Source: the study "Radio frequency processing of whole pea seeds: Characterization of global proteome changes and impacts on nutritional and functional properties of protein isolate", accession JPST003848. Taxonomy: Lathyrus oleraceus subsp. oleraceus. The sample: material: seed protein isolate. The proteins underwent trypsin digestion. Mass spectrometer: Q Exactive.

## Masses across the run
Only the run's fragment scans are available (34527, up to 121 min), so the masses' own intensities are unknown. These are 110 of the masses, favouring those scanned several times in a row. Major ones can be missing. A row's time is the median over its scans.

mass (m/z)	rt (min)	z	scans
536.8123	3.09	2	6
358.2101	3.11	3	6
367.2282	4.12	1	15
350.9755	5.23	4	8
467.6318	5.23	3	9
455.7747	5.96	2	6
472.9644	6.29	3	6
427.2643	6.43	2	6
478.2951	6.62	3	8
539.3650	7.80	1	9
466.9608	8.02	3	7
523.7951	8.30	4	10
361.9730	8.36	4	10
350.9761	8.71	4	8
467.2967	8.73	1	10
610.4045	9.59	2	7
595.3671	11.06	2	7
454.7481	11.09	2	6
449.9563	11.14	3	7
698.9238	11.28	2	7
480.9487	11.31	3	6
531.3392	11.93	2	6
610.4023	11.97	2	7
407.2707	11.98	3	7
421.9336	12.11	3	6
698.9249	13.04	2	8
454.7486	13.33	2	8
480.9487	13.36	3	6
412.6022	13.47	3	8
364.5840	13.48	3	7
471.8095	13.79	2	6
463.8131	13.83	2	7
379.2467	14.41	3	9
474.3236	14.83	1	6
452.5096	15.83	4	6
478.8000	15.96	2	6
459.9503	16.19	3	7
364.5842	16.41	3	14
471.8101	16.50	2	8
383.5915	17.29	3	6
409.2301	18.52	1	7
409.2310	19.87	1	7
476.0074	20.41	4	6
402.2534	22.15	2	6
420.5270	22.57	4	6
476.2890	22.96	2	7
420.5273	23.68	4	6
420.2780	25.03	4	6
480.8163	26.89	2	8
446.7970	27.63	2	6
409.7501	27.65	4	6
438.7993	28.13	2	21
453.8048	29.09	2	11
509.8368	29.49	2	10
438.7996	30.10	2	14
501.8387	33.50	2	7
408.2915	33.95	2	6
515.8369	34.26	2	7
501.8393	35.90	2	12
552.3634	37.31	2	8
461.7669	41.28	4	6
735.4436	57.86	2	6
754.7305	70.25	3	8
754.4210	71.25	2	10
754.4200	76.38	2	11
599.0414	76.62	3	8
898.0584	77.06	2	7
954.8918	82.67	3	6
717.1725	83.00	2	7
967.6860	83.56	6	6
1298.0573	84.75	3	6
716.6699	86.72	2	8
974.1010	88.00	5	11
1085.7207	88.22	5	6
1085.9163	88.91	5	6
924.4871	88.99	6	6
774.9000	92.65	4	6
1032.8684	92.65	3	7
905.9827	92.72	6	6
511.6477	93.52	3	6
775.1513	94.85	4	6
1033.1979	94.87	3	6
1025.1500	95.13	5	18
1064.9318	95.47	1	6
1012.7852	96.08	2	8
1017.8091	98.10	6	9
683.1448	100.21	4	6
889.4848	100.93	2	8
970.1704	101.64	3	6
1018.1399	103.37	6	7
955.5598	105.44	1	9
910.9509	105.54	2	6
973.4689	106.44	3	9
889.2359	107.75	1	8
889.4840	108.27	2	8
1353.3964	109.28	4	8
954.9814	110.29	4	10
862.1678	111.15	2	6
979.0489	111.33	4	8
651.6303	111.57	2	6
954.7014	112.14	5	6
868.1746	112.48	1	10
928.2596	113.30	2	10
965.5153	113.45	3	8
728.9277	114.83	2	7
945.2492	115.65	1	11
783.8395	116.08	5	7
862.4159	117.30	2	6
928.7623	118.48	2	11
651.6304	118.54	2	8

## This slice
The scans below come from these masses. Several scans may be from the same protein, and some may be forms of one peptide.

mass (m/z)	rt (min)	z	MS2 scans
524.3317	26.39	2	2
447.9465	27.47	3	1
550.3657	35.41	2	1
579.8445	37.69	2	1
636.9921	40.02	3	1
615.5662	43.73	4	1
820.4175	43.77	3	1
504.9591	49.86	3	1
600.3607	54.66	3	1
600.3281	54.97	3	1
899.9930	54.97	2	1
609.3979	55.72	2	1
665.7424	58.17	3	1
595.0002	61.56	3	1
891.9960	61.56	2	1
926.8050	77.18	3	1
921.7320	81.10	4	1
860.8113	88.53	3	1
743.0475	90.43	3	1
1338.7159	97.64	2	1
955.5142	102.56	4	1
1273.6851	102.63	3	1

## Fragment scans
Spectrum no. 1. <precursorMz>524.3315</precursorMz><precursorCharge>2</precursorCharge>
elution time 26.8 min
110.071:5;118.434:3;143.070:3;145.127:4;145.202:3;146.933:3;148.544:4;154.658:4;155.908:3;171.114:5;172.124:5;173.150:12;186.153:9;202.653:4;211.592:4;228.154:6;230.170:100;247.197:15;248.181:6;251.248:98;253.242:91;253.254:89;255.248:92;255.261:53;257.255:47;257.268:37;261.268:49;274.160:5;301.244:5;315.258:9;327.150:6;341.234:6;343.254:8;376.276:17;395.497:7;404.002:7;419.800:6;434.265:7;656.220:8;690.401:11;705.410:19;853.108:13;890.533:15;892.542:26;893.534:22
Fragment ions: none
Candidates: unassigned

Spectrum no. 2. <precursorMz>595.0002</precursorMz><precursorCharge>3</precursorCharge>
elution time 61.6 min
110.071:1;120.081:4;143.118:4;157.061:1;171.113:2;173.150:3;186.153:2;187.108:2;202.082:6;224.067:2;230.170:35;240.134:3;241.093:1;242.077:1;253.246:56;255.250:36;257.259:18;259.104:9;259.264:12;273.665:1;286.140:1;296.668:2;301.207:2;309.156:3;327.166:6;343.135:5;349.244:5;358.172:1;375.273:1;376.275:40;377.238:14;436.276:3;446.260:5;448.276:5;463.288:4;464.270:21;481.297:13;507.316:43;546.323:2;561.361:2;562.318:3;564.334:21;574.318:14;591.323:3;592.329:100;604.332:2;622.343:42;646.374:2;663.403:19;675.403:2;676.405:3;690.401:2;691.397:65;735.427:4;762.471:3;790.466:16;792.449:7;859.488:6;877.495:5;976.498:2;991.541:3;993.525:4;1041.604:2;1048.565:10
Fragment ions:
mz,ion
376.275,y1 +K(tmt)
507.316,y2 +M
622.343,y3 +D
735.427,y4 +L
792.449,y5 +G
993.525,y7 +SN
377.238,b1 +(tmt)-F
464.270,b2 +S
592.329,b3 +Q
691.397,b4 +V
790.466,b5 +V
877.495,b6 +S
991.541,b7 +N
1048.565,b8 +G
604.332,y3-H2O
976.498,y7-NH3
446.260,b2-H2O
574.318,b3-H2O
859.488,b6-H2O
349.244,a1
436.276,a2
564.334,a3
663.403,a4
762.471,a5
143.118,internal-GL-CO
171.113,internal-GL
187.108,internal-VS
202.082,internal-SN
241.093,internal-SNG-H2O
259.104,internal-SNG
286.140,internal-GLD
358.172,internal-VSNG
120.081,immonium F
230.170,whole tag
Candidates:
#1 (tmt)-FSQVVSNGLDMK(tmt)	0.99

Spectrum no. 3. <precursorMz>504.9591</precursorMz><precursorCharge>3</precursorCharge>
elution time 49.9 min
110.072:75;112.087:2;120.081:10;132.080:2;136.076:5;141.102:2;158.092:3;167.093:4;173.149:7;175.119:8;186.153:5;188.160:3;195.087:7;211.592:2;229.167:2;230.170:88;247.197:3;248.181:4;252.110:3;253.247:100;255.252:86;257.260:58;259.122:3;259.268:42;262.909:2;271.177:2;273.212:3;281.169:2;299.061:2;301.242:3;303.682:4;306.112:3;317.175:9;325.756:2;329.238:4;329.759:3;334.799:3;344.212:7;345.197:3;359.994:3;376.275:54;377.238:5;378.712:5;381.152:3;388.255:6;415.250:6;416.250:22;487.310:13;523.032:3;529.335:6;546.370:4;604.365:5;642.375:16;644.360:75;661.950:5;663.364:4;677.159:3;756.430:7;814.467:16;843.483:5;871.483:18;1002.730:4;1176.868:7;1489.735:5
Fragment ions:
mz,ion
376.275,y1 +K(tmt)
642.375,y3 +HE
756.430,y5 +GG
378.712,y5++
416.250,b1 +(tmt)-W
529.335,b2 +L
644.360,b3 +D
814.467,b5 +LG
871.483,b6 +G
487.310,y2-H2O
388.255,a1
252.110,internal-GGH
381.152,internal-GGHE
110.072,immonium H
230.170,whole tag
Candidates:
#1 (tmt)-WLDLGGHEK(tmt)	0.99

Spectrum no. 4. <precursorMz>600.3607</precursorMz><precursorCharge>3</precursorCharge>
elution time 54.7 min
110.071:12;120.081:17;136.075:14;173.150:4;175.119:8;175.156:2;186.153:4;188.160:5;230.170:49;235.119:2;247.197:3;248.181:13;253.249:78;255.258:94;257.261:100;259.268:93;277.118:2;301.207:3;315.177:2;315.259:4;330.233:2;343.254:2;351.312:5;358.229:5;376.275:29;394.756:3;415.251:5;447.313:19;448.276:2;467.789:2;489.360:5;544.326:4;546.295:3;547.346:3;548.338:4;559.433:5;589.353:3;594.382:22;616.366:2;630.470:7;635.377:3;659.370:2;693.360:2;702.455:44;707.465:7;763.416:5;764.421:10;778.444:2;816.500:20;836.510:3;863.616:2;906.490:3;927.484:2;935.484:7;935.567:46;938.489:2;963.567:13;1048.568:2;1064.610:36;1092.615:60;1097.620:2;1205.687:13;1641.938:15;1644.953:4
Fragment ions:
mz,ion
376.275,y1 +K(tmt)
447.313,y2 +A
594.382,y3 +F
707.465,y4 +I
836.510,y5 +E
1097.620,y7 +NF
702.455,b2 +(tmt)-K(tmt)D
816.500,b3 +N
963.567,b4 +F
1092.615,b5 +E
1205.687,b6 +I
559.433,a1
935.567,a4
1064.610,a5
120.081,immonium F
230.170,whole tag
Candidates:
#1 (tmt)-K(tmt)DNFEIFAK(tmt)	0.99

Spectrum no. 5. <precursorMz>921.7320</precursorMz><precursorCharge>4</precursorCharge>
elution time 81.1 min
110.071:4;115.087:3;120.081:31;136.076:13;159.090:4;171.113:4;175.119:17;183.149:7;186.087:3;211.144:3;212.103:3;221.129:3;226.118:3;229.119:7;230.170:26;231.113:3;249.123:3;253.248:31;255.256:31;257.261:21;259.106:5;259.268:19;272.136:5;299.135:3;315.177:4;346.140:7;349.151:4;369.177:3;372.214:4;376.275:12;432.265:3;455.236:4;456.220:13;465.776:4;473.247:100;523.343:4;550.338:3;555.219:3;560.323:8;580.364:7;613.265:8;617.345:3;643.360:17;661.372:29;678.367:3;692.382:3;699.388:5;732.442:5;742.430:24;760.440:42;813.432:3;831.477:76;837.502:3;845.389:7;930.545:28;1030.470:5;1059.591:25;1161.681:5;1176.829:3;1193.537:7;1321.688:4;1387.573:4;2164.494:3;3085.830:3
Fragment ions:
mz,ion
376.275,y1 +K[+229.1629]
523.343,y2 +F
580.364,y3 +G
837.502,y6 +GSL
1161.681,y9 +PNL
613.265,b3 +[+229.1629]-FSC[+45.9877]
1387.573,b11
120.081,immonium F
230.170,whole tag
Candidates:
#1 [+229.1629]-FSC[+45.9877]PTTTGSDDPLINPEK[+229.1629]DPNLGSLGFK[+229.1629]	0.90

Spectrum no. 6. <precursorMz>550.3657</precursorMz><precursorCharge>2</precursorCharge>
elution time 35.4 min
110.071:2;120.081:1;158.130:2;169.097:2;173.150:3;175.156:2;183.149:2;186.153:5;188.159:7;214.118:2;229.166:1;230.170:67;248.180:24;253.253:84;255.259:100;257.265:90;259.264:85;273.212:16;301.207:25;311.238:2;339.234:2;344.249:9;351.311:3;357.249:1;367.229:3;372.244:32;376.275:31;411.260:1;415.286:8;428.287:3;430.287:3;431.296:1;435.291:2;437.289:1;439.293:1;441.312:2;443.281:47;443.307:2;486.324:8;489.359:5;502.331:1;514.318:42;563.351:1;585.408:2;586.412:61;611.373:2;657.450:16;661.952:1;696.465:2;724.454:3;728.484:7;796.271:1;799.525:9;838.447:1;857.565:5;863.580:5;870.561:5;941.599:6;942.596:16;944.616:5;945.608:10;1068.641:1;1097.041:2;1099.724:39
Fragment ions:
mz,ion
376.275,y1 +K(tmt)
489.359,y2 +L
586.412,y3 +P
657.450,y4 +A
728.484,y5 +A
799.525,y6 +A
301.207,b1 +(tmt)-A
372.244,b2 +A
443.281,b3 +A
514.318,b4 +A
611.373,b5 +P
724.454,b6 +L
273.212,a1
344.249,a2
415.286,a3
486.324,a4
696.465,a6
1099.724,precursor
214.118,internal-AAA
230.170,whole tag
Candidates:
#1 (tmt)-AAAAPLK(tmt)	0.99

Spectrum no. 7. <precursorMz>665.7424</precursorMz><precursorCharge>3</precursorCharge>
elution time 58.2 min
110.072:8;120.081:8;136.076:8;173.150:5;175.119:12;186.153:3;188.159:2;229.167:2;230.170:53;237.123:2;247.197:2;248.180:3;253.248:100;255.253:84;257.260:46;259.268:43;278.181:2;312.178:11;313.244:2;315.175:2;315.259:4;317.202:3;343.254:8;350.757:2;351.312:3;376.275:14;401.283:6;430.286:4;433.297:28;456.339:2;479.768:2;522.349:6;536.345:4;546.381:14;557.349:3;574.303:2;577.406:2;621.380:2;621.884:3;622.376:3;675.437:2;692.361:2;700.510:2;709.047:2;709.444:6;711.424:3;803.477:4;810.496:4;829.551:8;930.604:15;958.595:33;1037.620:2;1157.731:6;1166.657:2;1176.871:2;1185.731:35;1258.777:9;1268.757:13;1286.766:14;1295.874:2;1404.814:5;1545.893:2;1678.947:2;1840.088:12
Fragment ions:
mz,ion
376.275,y1 +K(tmt)
433.297,y2 +G
546.381,y3 +I
709.444,y4 +Y
810.496,y5 +T
1037.620,y7 +LN
1166.657,y8 +E
343.254,b1 +(tmt)-L
700.510,b2 +K(tmt)
350.757,b2++
829.551,b3 +E
958.595,b4 +E
536.345,b5++ +L
1185.731,b6 +N
1286.766,b7 +T
1268.757,b7-H2O
1545.893,b9-NH3
315.259,a1
930.604,a4
1157.731,a6
1258.777,a7
136.076,immonium Y
230.170,whole tag
Candidates:
#1 (tmt)-LK(tmt)EELNTYIGK(tmt)	0.99

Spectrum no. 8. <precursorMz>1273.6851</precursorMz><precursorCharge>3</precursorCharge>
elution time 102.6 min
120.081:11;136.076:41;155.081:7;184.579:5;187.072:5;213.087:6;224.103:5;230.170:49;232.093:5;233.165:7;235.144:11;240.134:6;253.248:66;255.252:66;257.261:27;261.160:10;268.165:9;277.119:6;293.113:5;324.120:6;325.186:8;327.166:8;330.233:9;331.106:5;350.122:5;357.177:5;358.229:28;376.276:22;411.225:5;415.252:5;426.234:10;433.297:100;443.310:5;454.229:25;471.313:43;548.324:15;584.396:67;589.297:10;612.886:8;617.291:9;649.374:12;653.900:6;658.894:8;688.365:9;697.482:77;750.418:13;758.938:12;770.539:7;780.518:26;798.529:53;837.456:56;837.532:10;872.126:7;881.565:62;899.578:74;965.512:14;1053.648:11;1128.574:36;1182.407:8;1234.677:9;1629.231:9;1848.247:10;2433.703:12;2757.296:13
Fragment ions:
mz,ion
376.276,y1 +K(tmt)
433.297,y2 +G
548.324,y3 +D
649.374,y4 +T
325.186,y4++
750.418,y5 +T
837.456,y6 +S
965.512,y7 +Q
1128.574,y8 +Y
358.229,b1 +(tmt)-Q
471.313,b2 +L
584.396,b3 +L
697.482,b4 +L
798.529,b5 +T
899.578,b6 +T
1053.648,b8 +PG
780.518,b5-H2O
881.565,b6-H2O
330.233,a1
770.539,a5
155.081,internal-PG
187.072,internal-GE
232.093,internal-SGS
233.165,internal-LF-CO
261.160,internal-LF
268.165,internal-PGL
277.119,internal-FE
293.113,internal-EY
357.177,internal-TTPG
454.229,internal-PGLGE
617.291,internal-PGLGEY
120.081,immonium F
136.076,immonium Y
230.170,whole tag
Candidates:
#1 (tmt)-QLLLTTPGLGEYVSGSILFEETLYQSTTDGK(tmt)	0.99

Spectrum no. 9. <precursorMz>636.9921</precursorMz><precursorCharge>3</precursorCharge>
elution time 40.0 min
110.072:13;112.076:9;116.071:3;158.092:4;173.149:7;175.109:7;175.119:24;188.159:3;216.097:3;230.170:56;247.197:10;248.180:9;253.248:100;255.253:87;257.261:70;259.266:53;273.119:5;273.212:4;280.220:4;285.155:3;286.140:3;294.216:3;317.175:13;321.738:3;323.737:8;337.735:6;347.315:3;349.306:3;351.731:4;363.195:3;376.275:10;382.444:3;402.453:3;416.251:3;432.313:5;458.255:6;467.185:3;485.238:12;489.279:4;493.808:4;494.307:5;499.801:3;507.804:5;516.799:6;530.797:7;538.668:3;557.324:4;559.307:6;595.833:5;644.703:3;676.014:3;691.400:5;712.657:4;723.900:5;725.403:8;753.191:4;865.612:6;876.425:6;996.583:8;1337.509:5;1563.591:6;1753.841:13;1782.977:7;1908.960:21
Fragment ions: none
Candidates: unassigned

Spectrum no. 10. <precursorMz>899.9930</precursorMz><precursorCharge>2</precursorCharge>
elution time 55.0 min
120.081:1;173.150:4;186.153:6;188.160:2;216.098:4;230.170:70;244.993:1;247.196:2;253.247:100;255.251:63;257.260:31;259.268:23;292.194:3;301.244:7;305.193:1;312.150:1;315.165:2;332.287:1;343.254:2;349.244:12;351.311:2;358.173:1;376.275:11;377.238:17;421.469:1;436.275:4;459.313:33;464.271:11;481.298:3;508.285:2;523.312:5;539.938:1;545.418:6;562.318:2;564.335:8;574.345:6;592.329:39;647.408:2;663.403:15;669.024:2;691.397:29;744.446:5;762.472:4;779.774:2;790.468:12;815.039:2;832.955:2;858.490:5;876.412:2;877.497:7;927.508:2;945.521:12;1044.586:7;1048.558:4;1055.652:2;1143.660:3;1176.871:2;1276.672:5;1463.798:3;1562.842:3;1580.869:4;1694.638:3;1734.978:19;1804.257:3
Against scan 2, this peptide measures about 15.99 Da heavier. Shared peaks include that scan's b1, b2, b3, b4, b5, b6, b8 and y1. Moved by the same mass: scan 2's y2 to 523.312.
Fragment ions:
mz,ion
376.275,y1 +K(tmt)
523.312,y2 +M(ox)
377.238,b1 +(tmt)-F
464.271,b2 +S
592.329,b3 +Q
691.397,b4 +V
790.468,b5 +V
877.497,b6 +S
1048.558,b8 +NG
1276.672,b10 +LD
459.313,y2-CH4SO
744.446,y5-CH4SO
858.490,y6-CH4SO
945.521,y7-CH4SO
1044.586,y8-CH4SO
1143.660,y9-CH4SO
349.244,a1
436.275,a2
564.335,a3
663.403,a4
762.472,a5
315.165,internal-SQV
358.173,internal-VSNG
120.081,immonium F
230.170,whole tag
Candidates:
#1 (tmt)-FSQVVSNGLDM(ox)K(tmt)	0.99

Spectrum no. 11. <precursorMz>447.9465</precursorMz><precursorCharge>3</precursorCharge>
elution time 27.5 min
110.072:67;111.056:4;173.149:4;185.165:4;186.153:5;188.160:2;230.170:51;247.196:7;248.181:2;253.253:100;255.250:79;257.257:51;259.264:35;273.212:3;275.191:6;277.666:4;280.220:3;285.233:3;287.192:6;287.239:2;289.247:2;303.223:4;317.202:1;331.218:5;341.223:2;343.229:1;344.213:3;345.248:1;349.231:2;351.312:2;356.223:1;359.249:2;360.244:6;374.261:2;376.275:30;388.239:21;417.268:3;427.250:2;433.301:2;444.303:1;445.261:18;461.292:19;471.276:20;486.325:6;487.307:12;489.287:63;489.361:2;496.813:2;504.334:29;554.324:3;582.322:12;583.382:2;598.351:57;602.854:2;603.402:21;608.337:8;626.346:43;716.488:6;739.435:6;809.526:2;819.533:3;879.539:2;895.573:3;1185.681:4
Fragment ions:
mz,ion
376.275,y1 +K(tmt)
504.334,y2 +Q
603.402,y3 +V
716.488,y4 +L
287.192,b1 +(tmt)-G
388.239,b2 +T
489.287,b3 +T
626.346,b4 +H
739.435,b5 +L
359.249,y1-NH3
486.325,y2-H2O
487.307,y2-NH3
471.276,b3-H2O
608.337,b4-H2O
360.244,a2
461.292,a3
598.351,a4
110.072,immonium H
230.170,whole tag
Candidates:
#1 (tmt)-GTTHLVQK(tmt)	0.99

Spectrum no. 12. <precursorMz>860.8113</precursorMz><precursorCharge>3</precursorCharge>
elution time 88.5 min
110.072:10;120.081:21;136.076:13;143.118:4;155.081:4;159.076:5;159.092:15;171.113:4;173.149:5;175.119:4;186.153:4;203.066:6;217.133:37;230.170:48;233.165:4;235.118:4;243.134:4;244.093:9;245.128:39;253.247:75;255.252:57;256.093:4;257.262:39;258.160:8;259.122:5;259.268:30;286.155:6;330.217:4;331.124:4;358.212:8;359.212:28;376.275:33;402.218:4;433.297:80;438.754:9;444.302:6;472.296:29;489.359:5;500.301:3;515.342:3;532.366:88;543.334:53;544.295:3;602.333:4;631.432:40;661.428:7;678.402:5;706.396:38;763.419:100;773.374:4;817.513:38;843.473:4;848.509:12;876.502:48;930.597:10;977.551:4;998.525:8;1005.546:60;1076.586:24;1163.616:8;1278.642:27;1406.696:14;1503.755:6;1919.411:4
Fragment ions:
mz,ion
376.275,y1 +K(tmt)
433.297,y2 +G
532.366,y3 +V
631.432,y4 +V
817.513,y5 +W
930.597,y6 +I
359.212,b1 +(tmt)-E
472.296,b2 +I
543.334,b3 +A
706.396,b4 +Y
763.419,b5 +G
876.502,b6 +L
1005.546,b7 +E
1076.586,b8 +A
1163.616,b9 +S
1278.642,b10 +D
1406.696,b11 +Q
1503.755,b12 +P
444.302,a2
515.342,a3
678.402,a4
848.509,a6
977.551,a7
143.118,internal-GL-CO
159.076,internal-AS
171.113,internal-GL
203.066,internal-SD
217.133,internal-PF-CO
243.134,internal-LE
244.093,internal-DQ
245.128,internal-PF
258.160,internal-WV-CO
286.155,internal-WV
331.124,internal-SDQ
358.212,internal-PFI
544.295,internal-PFIW
120.081,immonium F
136.076,immonium Y
159.092,immonium W
230.170,whole tag
Candidates:
#1 (tmt)-EIAYGLEASDQPFIWVVGK(tmt)	0.99

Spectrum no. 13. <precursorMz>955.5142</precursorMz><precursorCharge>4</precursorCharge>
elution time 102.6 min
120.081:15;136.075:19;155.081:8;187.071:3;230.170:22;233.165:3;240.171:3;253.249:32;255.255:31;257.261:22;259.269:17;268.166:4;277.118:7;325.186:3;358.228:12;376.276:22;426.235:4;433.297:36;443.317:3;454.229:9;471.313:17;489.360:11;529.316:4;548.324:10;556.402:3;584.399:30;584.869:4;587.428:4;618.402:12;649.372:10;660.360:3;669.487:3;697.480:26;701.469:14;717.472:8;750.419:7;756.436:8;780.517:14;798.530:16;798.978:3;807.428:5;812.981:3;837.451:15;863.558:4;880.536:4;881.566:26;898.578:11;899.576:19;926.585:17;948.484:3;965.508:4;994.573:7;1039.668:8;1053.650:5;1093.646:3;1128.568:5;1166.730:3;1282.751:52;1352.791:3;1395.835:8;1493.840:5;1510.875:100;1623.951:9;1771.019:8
The same neutral mass as scan 8, at another charge and at about the same time. Recurring here: that scan's y2, y3, y4, y4++, y5, y6, y7 and y8.
Fragment ions:
mz,ion
376.276,y1 +K(tmt)
433.297,y2 +G
548.324,y3 +D
649.372,y4 +T
325.186,y4++
750.419,y5 +T
837.451,y6 +S
965.508,y7 +Q
1128.568,y8 +Y
358.228,b1 +(tmt)-Q
471.313,b2 +L
584.399,b3 +L
697.480,b4 +L
798.530,b5 +T
899.576,b6 +T
1053.650,b8 +PG
1166.730,b9 +L
1352.791,b11 +GE
948.484,y7-NH3
780.517,b5-H2O
881.566,b6-H2O
443.317,a2
556.402,a3
669.487,a4
155.081,internal-PG
187.071,internal-GE
268.166,internal-PGL
277.118,internal-FE
454.229,internal-PGLGE
120.081,immonium F
136.075,immonium Y
230.170,whole tag
Candidates:
#1 (tmt)-QLLLTTPGLGEYVSGSILFEETLYQSTTDGK(tmt)	0.99
Another precursor seems to contribute: (tmt)-K(tmt)NPQLQDLDIFVNYVEIK(tmt), charge 3, m/z 955.23; its peaks: y2 489.360, y3 618.402, b2 701.469, y4 717.472, y5 880.536, b4 926.585, y6 994.573, b5 1039.668, y7 1093.646, b7 1282.751, b8 1395.835, b10 1623.951, b11 1771.019

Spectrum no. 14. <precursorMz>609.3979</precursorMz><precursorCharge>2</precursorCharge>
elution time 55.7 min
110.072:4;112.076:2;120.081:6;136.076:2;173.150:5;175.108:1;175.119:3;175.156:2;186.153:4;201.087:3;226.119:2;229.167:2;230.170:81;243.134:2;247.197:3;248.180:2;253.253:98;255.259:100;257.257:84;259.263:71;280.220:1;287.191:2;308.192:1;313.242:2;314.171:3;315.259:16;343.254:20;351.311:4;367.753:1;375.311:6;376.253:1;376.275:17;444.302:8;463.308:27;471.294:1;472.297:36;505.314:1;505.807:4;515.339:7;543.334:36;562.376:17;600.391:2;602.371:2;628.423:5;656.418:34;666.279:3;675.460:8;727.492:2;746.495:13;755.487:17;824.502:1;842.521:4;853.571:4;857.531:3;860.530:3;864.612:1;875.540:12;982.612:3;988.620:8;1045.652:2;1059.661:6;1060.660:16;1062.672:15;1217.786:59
Fragment ions:
mz,ion
376.275,y1 +K(tmt)
463.308,y2 +S
562.376,y3 +V
675.460,y4 +L
746.495,y5 +A
875.540,y6 +E
343.254,b1 +(tmt)-L
472.297,b2 +E
543.334,b3 +A
656.418,b4 +L
755.487,b5 +V
842.521,b6 +S
857.531,y6-H2O
824.502,b6-H2O
315.259,a1
444.302,a2
515.339,a3
628.423,a4
727.492,a5
600.391,precursor-H2O++
1217.786,precursor
314.171,internal-EAL
230.170,whole tag
Candidates:
#1 (tmt)-LEALVSK(tmt)	0.99

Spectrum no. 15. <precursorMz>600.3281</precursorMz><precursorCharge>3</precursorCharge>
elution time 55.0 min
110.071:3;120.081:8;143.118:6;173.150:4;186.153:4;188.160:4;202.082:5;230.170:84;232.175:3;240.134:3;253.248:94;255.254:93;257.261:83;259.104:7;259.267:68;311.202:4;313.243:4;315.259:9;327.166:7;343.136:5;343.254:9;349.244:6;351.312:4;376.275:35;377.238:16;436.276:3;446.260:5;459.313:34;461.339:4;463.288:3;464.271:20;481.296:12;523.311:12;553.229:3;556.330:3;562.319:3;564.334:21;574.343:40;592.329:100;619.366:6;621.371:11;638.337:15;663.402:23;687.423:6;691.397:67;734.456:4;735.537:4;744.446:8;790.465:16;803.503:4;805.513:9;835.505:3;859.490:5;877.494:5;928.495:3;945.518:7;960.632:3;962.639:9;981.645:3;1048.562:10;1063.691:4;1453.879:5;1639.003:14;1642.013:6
The same neutral mass as scan 10, in a different charge state and at about the same time. Shared peaks include that scan's b2, b3, b4, b5, b6, b8, y1 and y2.
Fragment ions:
mz,ion
376.275,y1 +K(tmt)
523.311,y2 +M(ox)
638.337,y3 +D
377.238,b1 +(tmt)-F
464.271,b2 +S
592.329,b3 +Q
691.397,b4 +V
790.465,b5 +V
877.494,b6 +S
1048.562,b8 +NG
459.313,y2-CH4SO
574.343,y3-CH4SO
687.423,y4-CH4SO
744.446,y5-CH4SO
945.518,y7-CH4SO
446.260,b2-H2O
859.490,b6-H2O
349.244,a1
436.276,a2
564.334,a3
663.402,a4
259.104,internal-SNG
120.081,immonium F
230.170,whole tag
Candidates:
#1 (tmt)-FSQVVSNGLDM(ox)K(tmt)	0.90

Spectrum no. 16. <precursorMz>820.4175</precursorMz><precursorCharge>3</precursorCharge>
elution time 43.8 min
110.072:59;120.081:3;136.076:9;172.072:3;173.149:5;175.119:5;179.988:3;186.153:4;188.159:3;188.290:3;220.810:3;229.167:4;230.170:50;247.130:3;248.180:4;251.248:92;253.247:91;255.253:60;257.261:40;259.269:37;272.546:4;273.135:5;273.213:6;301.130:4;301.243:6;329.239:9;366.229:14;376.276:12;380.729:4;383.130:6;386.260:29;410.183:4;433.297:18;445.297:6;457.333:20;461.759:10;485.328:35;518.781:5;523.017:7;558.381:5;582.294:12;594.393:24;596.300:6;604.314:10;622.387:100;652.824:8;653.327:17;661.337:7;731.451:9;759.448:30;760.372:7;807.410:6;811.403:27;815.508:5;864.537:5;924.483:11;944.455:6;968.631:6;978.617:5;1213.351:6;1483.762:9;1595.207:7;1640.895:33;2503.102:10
Fragment ions:
mz,ion
376.276,y1 +K[+229.1629]
433.297,y2 +G
582.294,y3 +C[+45.9877]
653.327,y4 +A
811.403,y6 +GT
924.483,y7 +L
329.239,b1 +[+229.1629]-V
386.260,b2 +G
485.328,b3 +V
622.387,b4 +H
759.448,b5 +H
461.759,b6++ +Y
518.781,b7++ +N
604.314,b9++ +GN
661.337,b10++ +N
760.372,y13-H2O++
652.824,b10-NH3++
301.243,a1
457.333,a3
594.393,a4
731.451,a5
172.072,internal-NG
273.135,internal-HY-CO
301.130,internal-HY
110.072,immonium H
136.076,immonium Y
230.170,whole tag
Candidates:
#1 [+229.1629]-VGVHHYNGNNVDLGTAC[+45.9877]GK[+229.1629]	0.90

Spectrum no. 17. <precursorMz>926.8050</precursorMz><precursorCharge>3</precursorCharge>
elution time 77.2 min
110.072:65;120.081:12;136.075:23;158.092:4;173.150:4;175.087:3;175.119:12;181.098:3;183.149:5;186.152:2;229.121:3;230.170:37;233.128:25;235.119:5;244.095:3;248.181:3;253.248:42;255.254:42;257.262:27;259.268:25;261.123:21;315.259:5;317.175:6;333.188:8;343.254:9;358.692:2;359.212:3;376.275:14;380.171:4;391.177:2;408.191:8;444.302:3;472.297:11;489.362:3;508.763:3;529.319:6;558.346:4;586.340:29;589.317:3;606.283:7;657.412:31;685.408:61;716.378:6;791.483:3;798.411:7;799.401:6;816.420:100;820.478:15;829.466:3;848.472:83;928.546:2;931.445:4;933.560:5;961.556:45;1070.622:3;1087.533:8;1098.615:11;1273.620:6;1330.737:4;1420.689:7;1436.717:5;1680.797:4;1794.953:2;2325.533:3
Fragment ions:
mz,ion
175.119,y1 +R
333.188,y3 +SA
606.283,y6 +GSE
816.420,y8 +PI
931.445,y9 +D
1087.533,y11 +GV
1273.620,y12 +W
1420.689,y13 +F
1680.797,y15 +PY
343.254,b1 +(tmt)-L
472.297,b2 +E
529.319,b3 +G
586.340,b4 +G
685.408,b5 +V
848.472,b6 +Y
961.556,b7 +L
1098.615,b8 +H
158.092,y1-NH3
798.411,y8-H2O
799.401,y8-NH3
315.259,a1
444.302,a2
558.346,a4
657.412,a5
820.478,a6
933.560,a7
1070.622,a8
233.128,internal-PY-CO
235.119,internal-HP
244.095,internal-EGG
261.123,internal-PY
391.177,internal-FWG
408.191,internal-PYF
110.072,immonium H
120.081,immonium F
136.075,immonium Y
230.170,whole tag
Candidates:
#1 (tmt)-LEGGVYLHPYFWGVDPIGSESAR	0.99

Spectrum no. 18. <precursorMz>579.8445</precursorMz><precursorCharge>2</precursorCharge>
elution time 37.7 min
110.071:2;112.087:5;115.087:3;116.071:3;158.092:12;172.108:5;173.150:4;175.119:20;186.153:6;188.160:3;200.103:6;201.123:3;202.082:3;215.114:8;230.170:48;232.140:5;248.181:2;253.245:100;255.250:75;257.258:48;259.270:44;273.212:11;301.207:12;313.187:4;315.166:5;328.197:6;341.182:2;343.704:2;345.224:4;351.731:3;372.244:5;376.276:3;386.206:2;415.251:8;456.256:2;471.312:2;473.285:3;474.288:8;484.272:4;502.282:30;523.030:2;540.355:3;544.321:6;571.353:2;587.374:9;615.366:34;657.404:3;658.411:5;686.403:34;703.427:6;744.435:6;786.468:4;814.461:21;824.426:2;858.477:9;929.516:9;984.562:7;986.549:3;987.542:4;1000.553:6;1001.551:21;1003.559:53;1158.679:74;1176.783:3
Fragment ions:
mz,ion
175.119,y1 +R
232.140,y2 +G
345.224,y3 +L
473.285,y4 +Q
544.321,y5 +A
657.404,y6 +L
744.435,y7 +S
858.477,y8 +N
301.207,b1 +(tmt)-A
415.251,b2 +N
502.282,b3 +S
615.366,b4 +L
686.403,b5 +A
814.461,b6 +Q
984.562,b8 +LG
158.092,y1-NH3
215.114,y2-NH3
328.197,y3-NH3
456.256,y4-NH3
484.272,b3-H2O
273.212,a1
474.288,a3
587.374,a4
658.411,a5
786.468,a6
1158.679,precursor
313.187,internal-LAQ
315.166,internal-NSL
386.206,internal-NSLA
112.087,immonium R-NH3
230.170,whole tag
Candidates:
#1 (tmt)-ANSLAQLGR	0.99

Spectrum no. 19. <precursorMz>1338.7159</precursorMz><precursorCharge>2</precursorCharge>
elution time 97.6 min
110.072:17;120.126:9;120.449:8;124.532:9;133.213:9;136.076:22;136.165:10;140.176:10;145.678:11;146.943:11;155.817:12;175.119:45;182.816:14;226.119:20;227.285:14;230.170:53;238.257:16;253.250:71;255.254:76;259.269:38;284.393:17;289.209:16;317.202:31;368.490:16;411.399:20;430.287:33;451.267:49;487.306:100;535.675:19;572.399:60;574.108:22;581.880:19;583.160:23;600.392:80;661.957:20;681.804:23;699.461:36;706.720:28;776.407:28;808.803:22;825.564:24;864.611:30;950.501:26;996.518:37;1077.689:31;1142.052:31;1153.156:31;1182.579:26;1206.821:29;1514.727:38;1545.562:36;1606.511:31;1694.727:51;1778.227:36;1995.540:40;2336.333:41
Fragment ions:
mz,ion
175.119,y1 +R
451.267,y3 +YI
996.518,y8
317.202,b1 +(tmt)-S
430.287,b2 +L
487.306,b3 +G
600.392,b4 +I
699.461,b5 +V
289.209,a1
572.399,a4
136.076,immonium Y
230.170,whole tag
Candidates:
#1 (tmt)-SLGIVINSFYDLEPVYADYIR	0.65
#2 (tmt)-SLGIVINSFYDLEPVYADYLR	0.25

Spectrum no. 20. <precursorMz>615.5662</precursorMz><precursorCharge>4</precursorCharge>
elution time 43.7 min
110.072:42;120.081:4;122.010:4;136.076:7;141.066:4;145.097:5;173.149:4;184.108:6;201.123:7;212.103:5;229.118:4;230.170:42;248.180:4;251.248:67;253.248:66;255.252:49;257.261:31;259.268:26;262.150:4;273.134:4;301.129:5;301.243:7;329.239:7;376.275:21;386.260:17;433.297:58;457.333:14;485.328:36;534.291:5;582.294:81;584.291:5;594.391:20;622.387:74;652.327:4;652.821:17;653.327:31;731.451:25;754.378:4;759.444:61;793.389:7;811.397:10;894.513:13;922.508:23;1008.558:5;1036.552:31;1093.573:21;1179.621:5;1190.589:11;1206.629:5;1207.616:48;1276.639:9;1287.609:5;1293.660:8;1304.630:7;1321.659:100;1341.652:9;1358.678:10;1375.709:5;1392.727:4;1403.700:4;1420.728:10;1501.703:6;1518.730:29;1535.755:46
Same neutral mass as scan 16, at another charge and at about the same time. Shared peaks include scan 16's b3, b4, b5, y1, y2, y3, y4 and y6.
Fragment ions:
mz,ion
376.275,y1 +K[+229.1629]
433.297,y2 +G
582.294,y3 +C[+45.9877]
653.327,y4 +A
754.378,y5 +T
811.397,y6 +G
329.239,b1 +[+229.1629]-V
386.260,b2 +G
485.328,b3 +V
622.387,b4 +H
759.444,b5 +H
922.508,b6 +Y
1036.552,b7 +N
1093.573,b8 +G
1207.616,b9 +N
1321.659,b10 +N
1420.728,b11 +V
1535.755,b12 +D
793.389,y6-H2O
1190.589,b9-NH3
1304.630,b10-NH3
652.327,b10-H2O++
652.821,b10-NH3++
1403.700,b11-NH3
1518.730,b12-NH3
301.243,a1
457.333,a3
594.391,a4
731.451,a5
894.513,a6
1008.558,a7
1179.621,a9
1293.660,a10
1392.727,a11
201.123,internal-DL-CO
229.118,internal-DL
273.134,internal-HY-CO
301.129,internal-HY
110.072,immonium H
136.076,immonium Y
230.170,whole tag
Candidates:
#1 [+229.1629]-VGVHHYNGNNVDLGTAC[+45.9877]GK[+229.1629]	0.90

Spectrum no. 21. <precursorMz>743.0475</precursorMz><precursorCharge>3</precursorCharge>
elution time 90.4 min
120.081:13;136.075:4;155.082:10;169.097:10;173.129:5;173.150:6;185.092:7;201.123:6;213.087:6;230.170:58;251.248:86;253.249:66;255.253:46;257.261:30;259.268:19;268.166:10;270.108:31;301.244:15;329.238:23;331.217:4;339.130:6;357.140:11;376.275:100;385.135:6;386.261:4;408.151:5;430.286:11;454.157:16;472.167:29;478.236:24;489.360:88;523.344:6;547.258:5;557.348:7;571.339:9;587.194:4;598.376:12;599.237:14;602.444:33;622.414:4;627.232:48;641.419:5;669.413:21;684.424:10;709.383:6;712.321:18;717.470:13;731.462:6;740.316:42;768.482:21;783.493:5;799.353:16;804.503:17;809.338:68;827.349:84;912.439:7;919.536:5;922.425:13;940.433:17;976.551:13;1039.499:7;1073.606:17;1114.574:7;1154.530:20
Fragment ions:
mz,ion
376.275,y1 +K[+229.1629]
489.360,y2 +I
602.444,y3 +I
717.470,y4 +D
804.503,y5 +S
919.536,y6 +D
976.551,y7 +G
1073.606,y8 +P
329.238,b1 +[+229.1629]-V
478.236,b2 +C[+45.9877]
627.232,b3 +C[+45.9877]
740.316,b4 +L
827.349,b5 +S
940.433,b6 +I
1039.499,b7 +V
1154.530,b8 +D
809.338,b5-H2O
922.425,b6-H2O
301.244,a1
599.237,a3
712.321,a4
799.353,a5
912.439,a6
155.082,internal-PG
173.129,internal-LS-CO
185.092,internal-DP-CO
201.123,internal-LS
213.087,internal-DP
270.108,internal-DPG
357.140,internal-PGDS
385.135,internal-DPGD
472.167,internal-PGDSD
230.170,whole tag
Candidates:
#1 [+229.1629]-VC[+45.9877]C[+45.9877]LSIVDPGDSDIIK[+229.1629]	0.90
Another precursor seems to contribute: (tmt)-TVPAAVPAVVFLSGGQSEEEASVNLNAINQIK(tmt), charge 5, m/z 743.02; its peaks: b2 430.286, b4 598.376, b5 669.413, y4 731.462, b6 768.482

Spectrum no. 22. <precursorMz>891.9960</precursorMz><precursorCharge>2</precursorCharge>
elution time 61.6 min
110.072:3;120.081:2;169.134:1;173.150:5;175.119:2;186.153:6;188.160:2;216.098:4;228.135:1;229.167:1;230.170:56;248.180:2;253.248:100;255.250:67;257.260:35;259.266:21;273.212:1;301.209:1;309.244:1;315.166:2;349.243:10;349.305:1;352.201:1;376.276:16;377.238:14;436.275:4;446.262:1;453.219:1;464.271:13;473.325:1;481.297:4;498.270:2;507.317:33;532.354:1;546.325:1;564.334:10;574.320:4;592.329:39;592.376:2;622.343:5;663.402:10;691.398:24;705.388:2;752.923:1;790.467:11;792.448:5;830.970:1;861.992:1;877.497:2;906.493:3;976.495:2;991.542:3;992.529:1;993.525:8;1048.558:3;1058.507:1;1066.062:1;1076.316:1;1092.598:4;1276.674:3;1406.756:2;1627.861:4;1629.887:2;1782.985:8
The same neutral mass as scan 2, at another charge and at about the same time. Shared peaks include scan 2's b6, b7, b8, y1, y2, y3, y5 and y7.
Fragment ions:
mz,ion
376.276,y1 +K(tmt)
507.317,y2 +M
622.343,y3 +D
792.448,y5 +GL
906.493,y6 +N
993.525,y7 +S
1092.598,y8 +V
1406.756,y11 +SQV
377.238,b1 +(tmt)-F
464.271,b2 +S
592.329,b3 +Q
691.398,b4 +V
790.467,b5 +V
877.497,b6 +S
991.542,b7 +N
1048.558,b8 +G
1276.674,b10 +LD
976.495,y7-NH3
446.262,b2-H2O
574.320,b3-H2O
349.243,a1
436.275,a2
564.334,a3
663.402,a4
1782.985,precursor
315.166,internal-SQV
120.081,immonium F
230.170,whole tag
Candidates:
#1 (tmt)-FSQVVSNGLDMK(tmt)	0.99

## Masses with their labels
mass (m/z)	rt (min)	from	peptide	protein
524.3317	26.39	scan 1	unassigned	-
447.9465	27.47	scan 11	(tmt)-GTTHLVQK(tmt)	CXXC motif containing zinc binding protein (A0A9D4VZY3)
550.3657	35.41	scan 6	(tmt)-AAAAPLK(tmt)	Hyaluronan/mRNA-binding protein domain-containing protein (A0A9D4XWH1)
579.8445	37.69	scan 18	(tmt)-ANSLAQLGR	Fructose-bisphosphate aldolase (A0A9D4WGV9)
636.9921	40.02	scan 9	unassigned	-
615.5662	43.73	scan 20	[+229.1629]-VGVHHYNGNNVDLGTAC[+45.9877]GK[+229.1629]	60S ribosomal protein L30 (A7X6P5)
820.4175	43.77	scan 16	[+229.1629]-VGVHHYNGNNVDLGTAC[+45.9877]GK[+229.1629]	60S ribosomal protein L30 (A7X6P5)
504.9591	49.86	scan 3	(tmt)-WLDLGGHEK(tmt)	CYP82A1
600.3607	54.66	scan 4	(tmt)-K(tmt)DNFEIFAK(tmt)	Hyaluronan/mRNA-binding protein domain-containing protein (A0A9D4XWH1)
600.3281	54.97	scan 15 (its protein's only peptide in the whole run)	(tmt)-FSQVVSNGLDM(ox)K(tmt)	Ribosomal 40S subunit protein S18A (A0A9D5GWX8) (rests on one peptide)
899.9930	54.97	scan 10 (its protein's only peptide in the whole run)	(tmt)-FSQVVSNGLDM(ox)K(tmt)	Ribosomal 40S subunit protein S18A (A0A9D5GWX8) (rests on one peptide)
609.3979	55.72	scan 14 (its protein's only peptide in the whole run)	(tmt)-LEALVSK(tmt)	Uncharacterized protein (A0A9D5BIT8) (rests on one peptide)
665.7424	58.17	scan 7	(tmt)-LK(tmt)EELNTYIGK(tmt)	CYP82A1
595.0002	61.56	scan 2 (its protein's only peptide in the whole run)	(tmt)-FSQVVSNGLDMK(tmt)	Ribosomal 40S subunit protein S18A (A0A9D5GWX8) (rests on one peptide)
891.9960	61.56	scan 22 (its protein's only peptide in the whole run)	(tmt)-FSQVVSNGLDMK(tmt)	Ribosomal 40S subunit protein S18A (A0A9D5GWX8) (rests on one peptide)
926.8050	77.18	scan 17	(tmt)-LEGGVYLHPYFWGVDPIGSESAR	Alpha/beta hydrolase fold-3 domain-containing protein (A0A9D4VQ65)
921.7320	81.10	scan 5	[+229.1629]-FSC[+45.9877]PTTTGSDDPLINPEK[+229.1629]DPNLGSLGFK[+229.1629]	Alpha/beta hydrolase fold-3 domain-containing protein (A0A9D4VQ65)
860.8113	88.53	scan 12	(tmt)-EIAYGLEASDQPFIWVVGK(tmt)	Glycosyltransferase (A0A1U9W136)
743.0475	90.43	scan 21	[+229.1629]-VC[+45.9877]C[+45.9877]LSIVDPGDSDIIK[+229.1629]	60S ribosomal protein L30 (A7X6P5)
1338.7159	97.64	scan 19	(tmt)-SLGIVINSFYDLEPVYADYIR (I or L uncertain)	Glycosyltransferase (A0A1U9W136)
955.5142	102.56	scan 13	(tmt)-QLLLTTPGLGEYVSGSILFEETLYQSTTDGK(tmt)	Fructose-bisphosphate aldolase (A0A9D4WGV9)
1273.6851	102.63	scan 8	(tmt)-QLLLTTPGLGEYVSGSILFEETLYQSTTDGK(tmt)	Fructose-bisphosphate aldolase (A0A9D4WGV9)

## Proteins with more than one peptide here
- Scans 3 and 7: 2 peptides of Cytochrome P450 82A1 (CYP82A1, Q43068). These scans cover residues 262-270 and 366-376 of its 544 residues.
- Scans 4 and 6: 2 peptides of Hyaluronan/mRNA-binding protein domain-containing protein (KIW84_033284, A0A9D4XWH1). These scans cover residues 28-34 and 275-283 of its 366 residues.
- Scans 5 and 17: 2 peptides of Alpha/beta hydrolase fold-3 domain-containing protein (KIW84_073173, A0A9D4VQ65). These scans cover residues 184-206 and 219-246 of its 314 residues.
- Scans 8, 13 and 18: 2 peptides of Fructose-bisphosphate aldolase (KIW84_065976, A0A9D4WGV9). These scans cover residues 92-122 and 361-369 of its 390 residues.
- Scans 12 and 19: 2 peptides of Glycosyltransferase (A0A1U9W136). These scans cover residues 199-219 and 286-304 of its 480 residues.
- Scans 16, 20 and 21: 2 peptides of 60S ribosomal protein L30 (KIW84_035760, A7X6P5). These scans cover residues 69-87 and 91-106 of its 112 residues.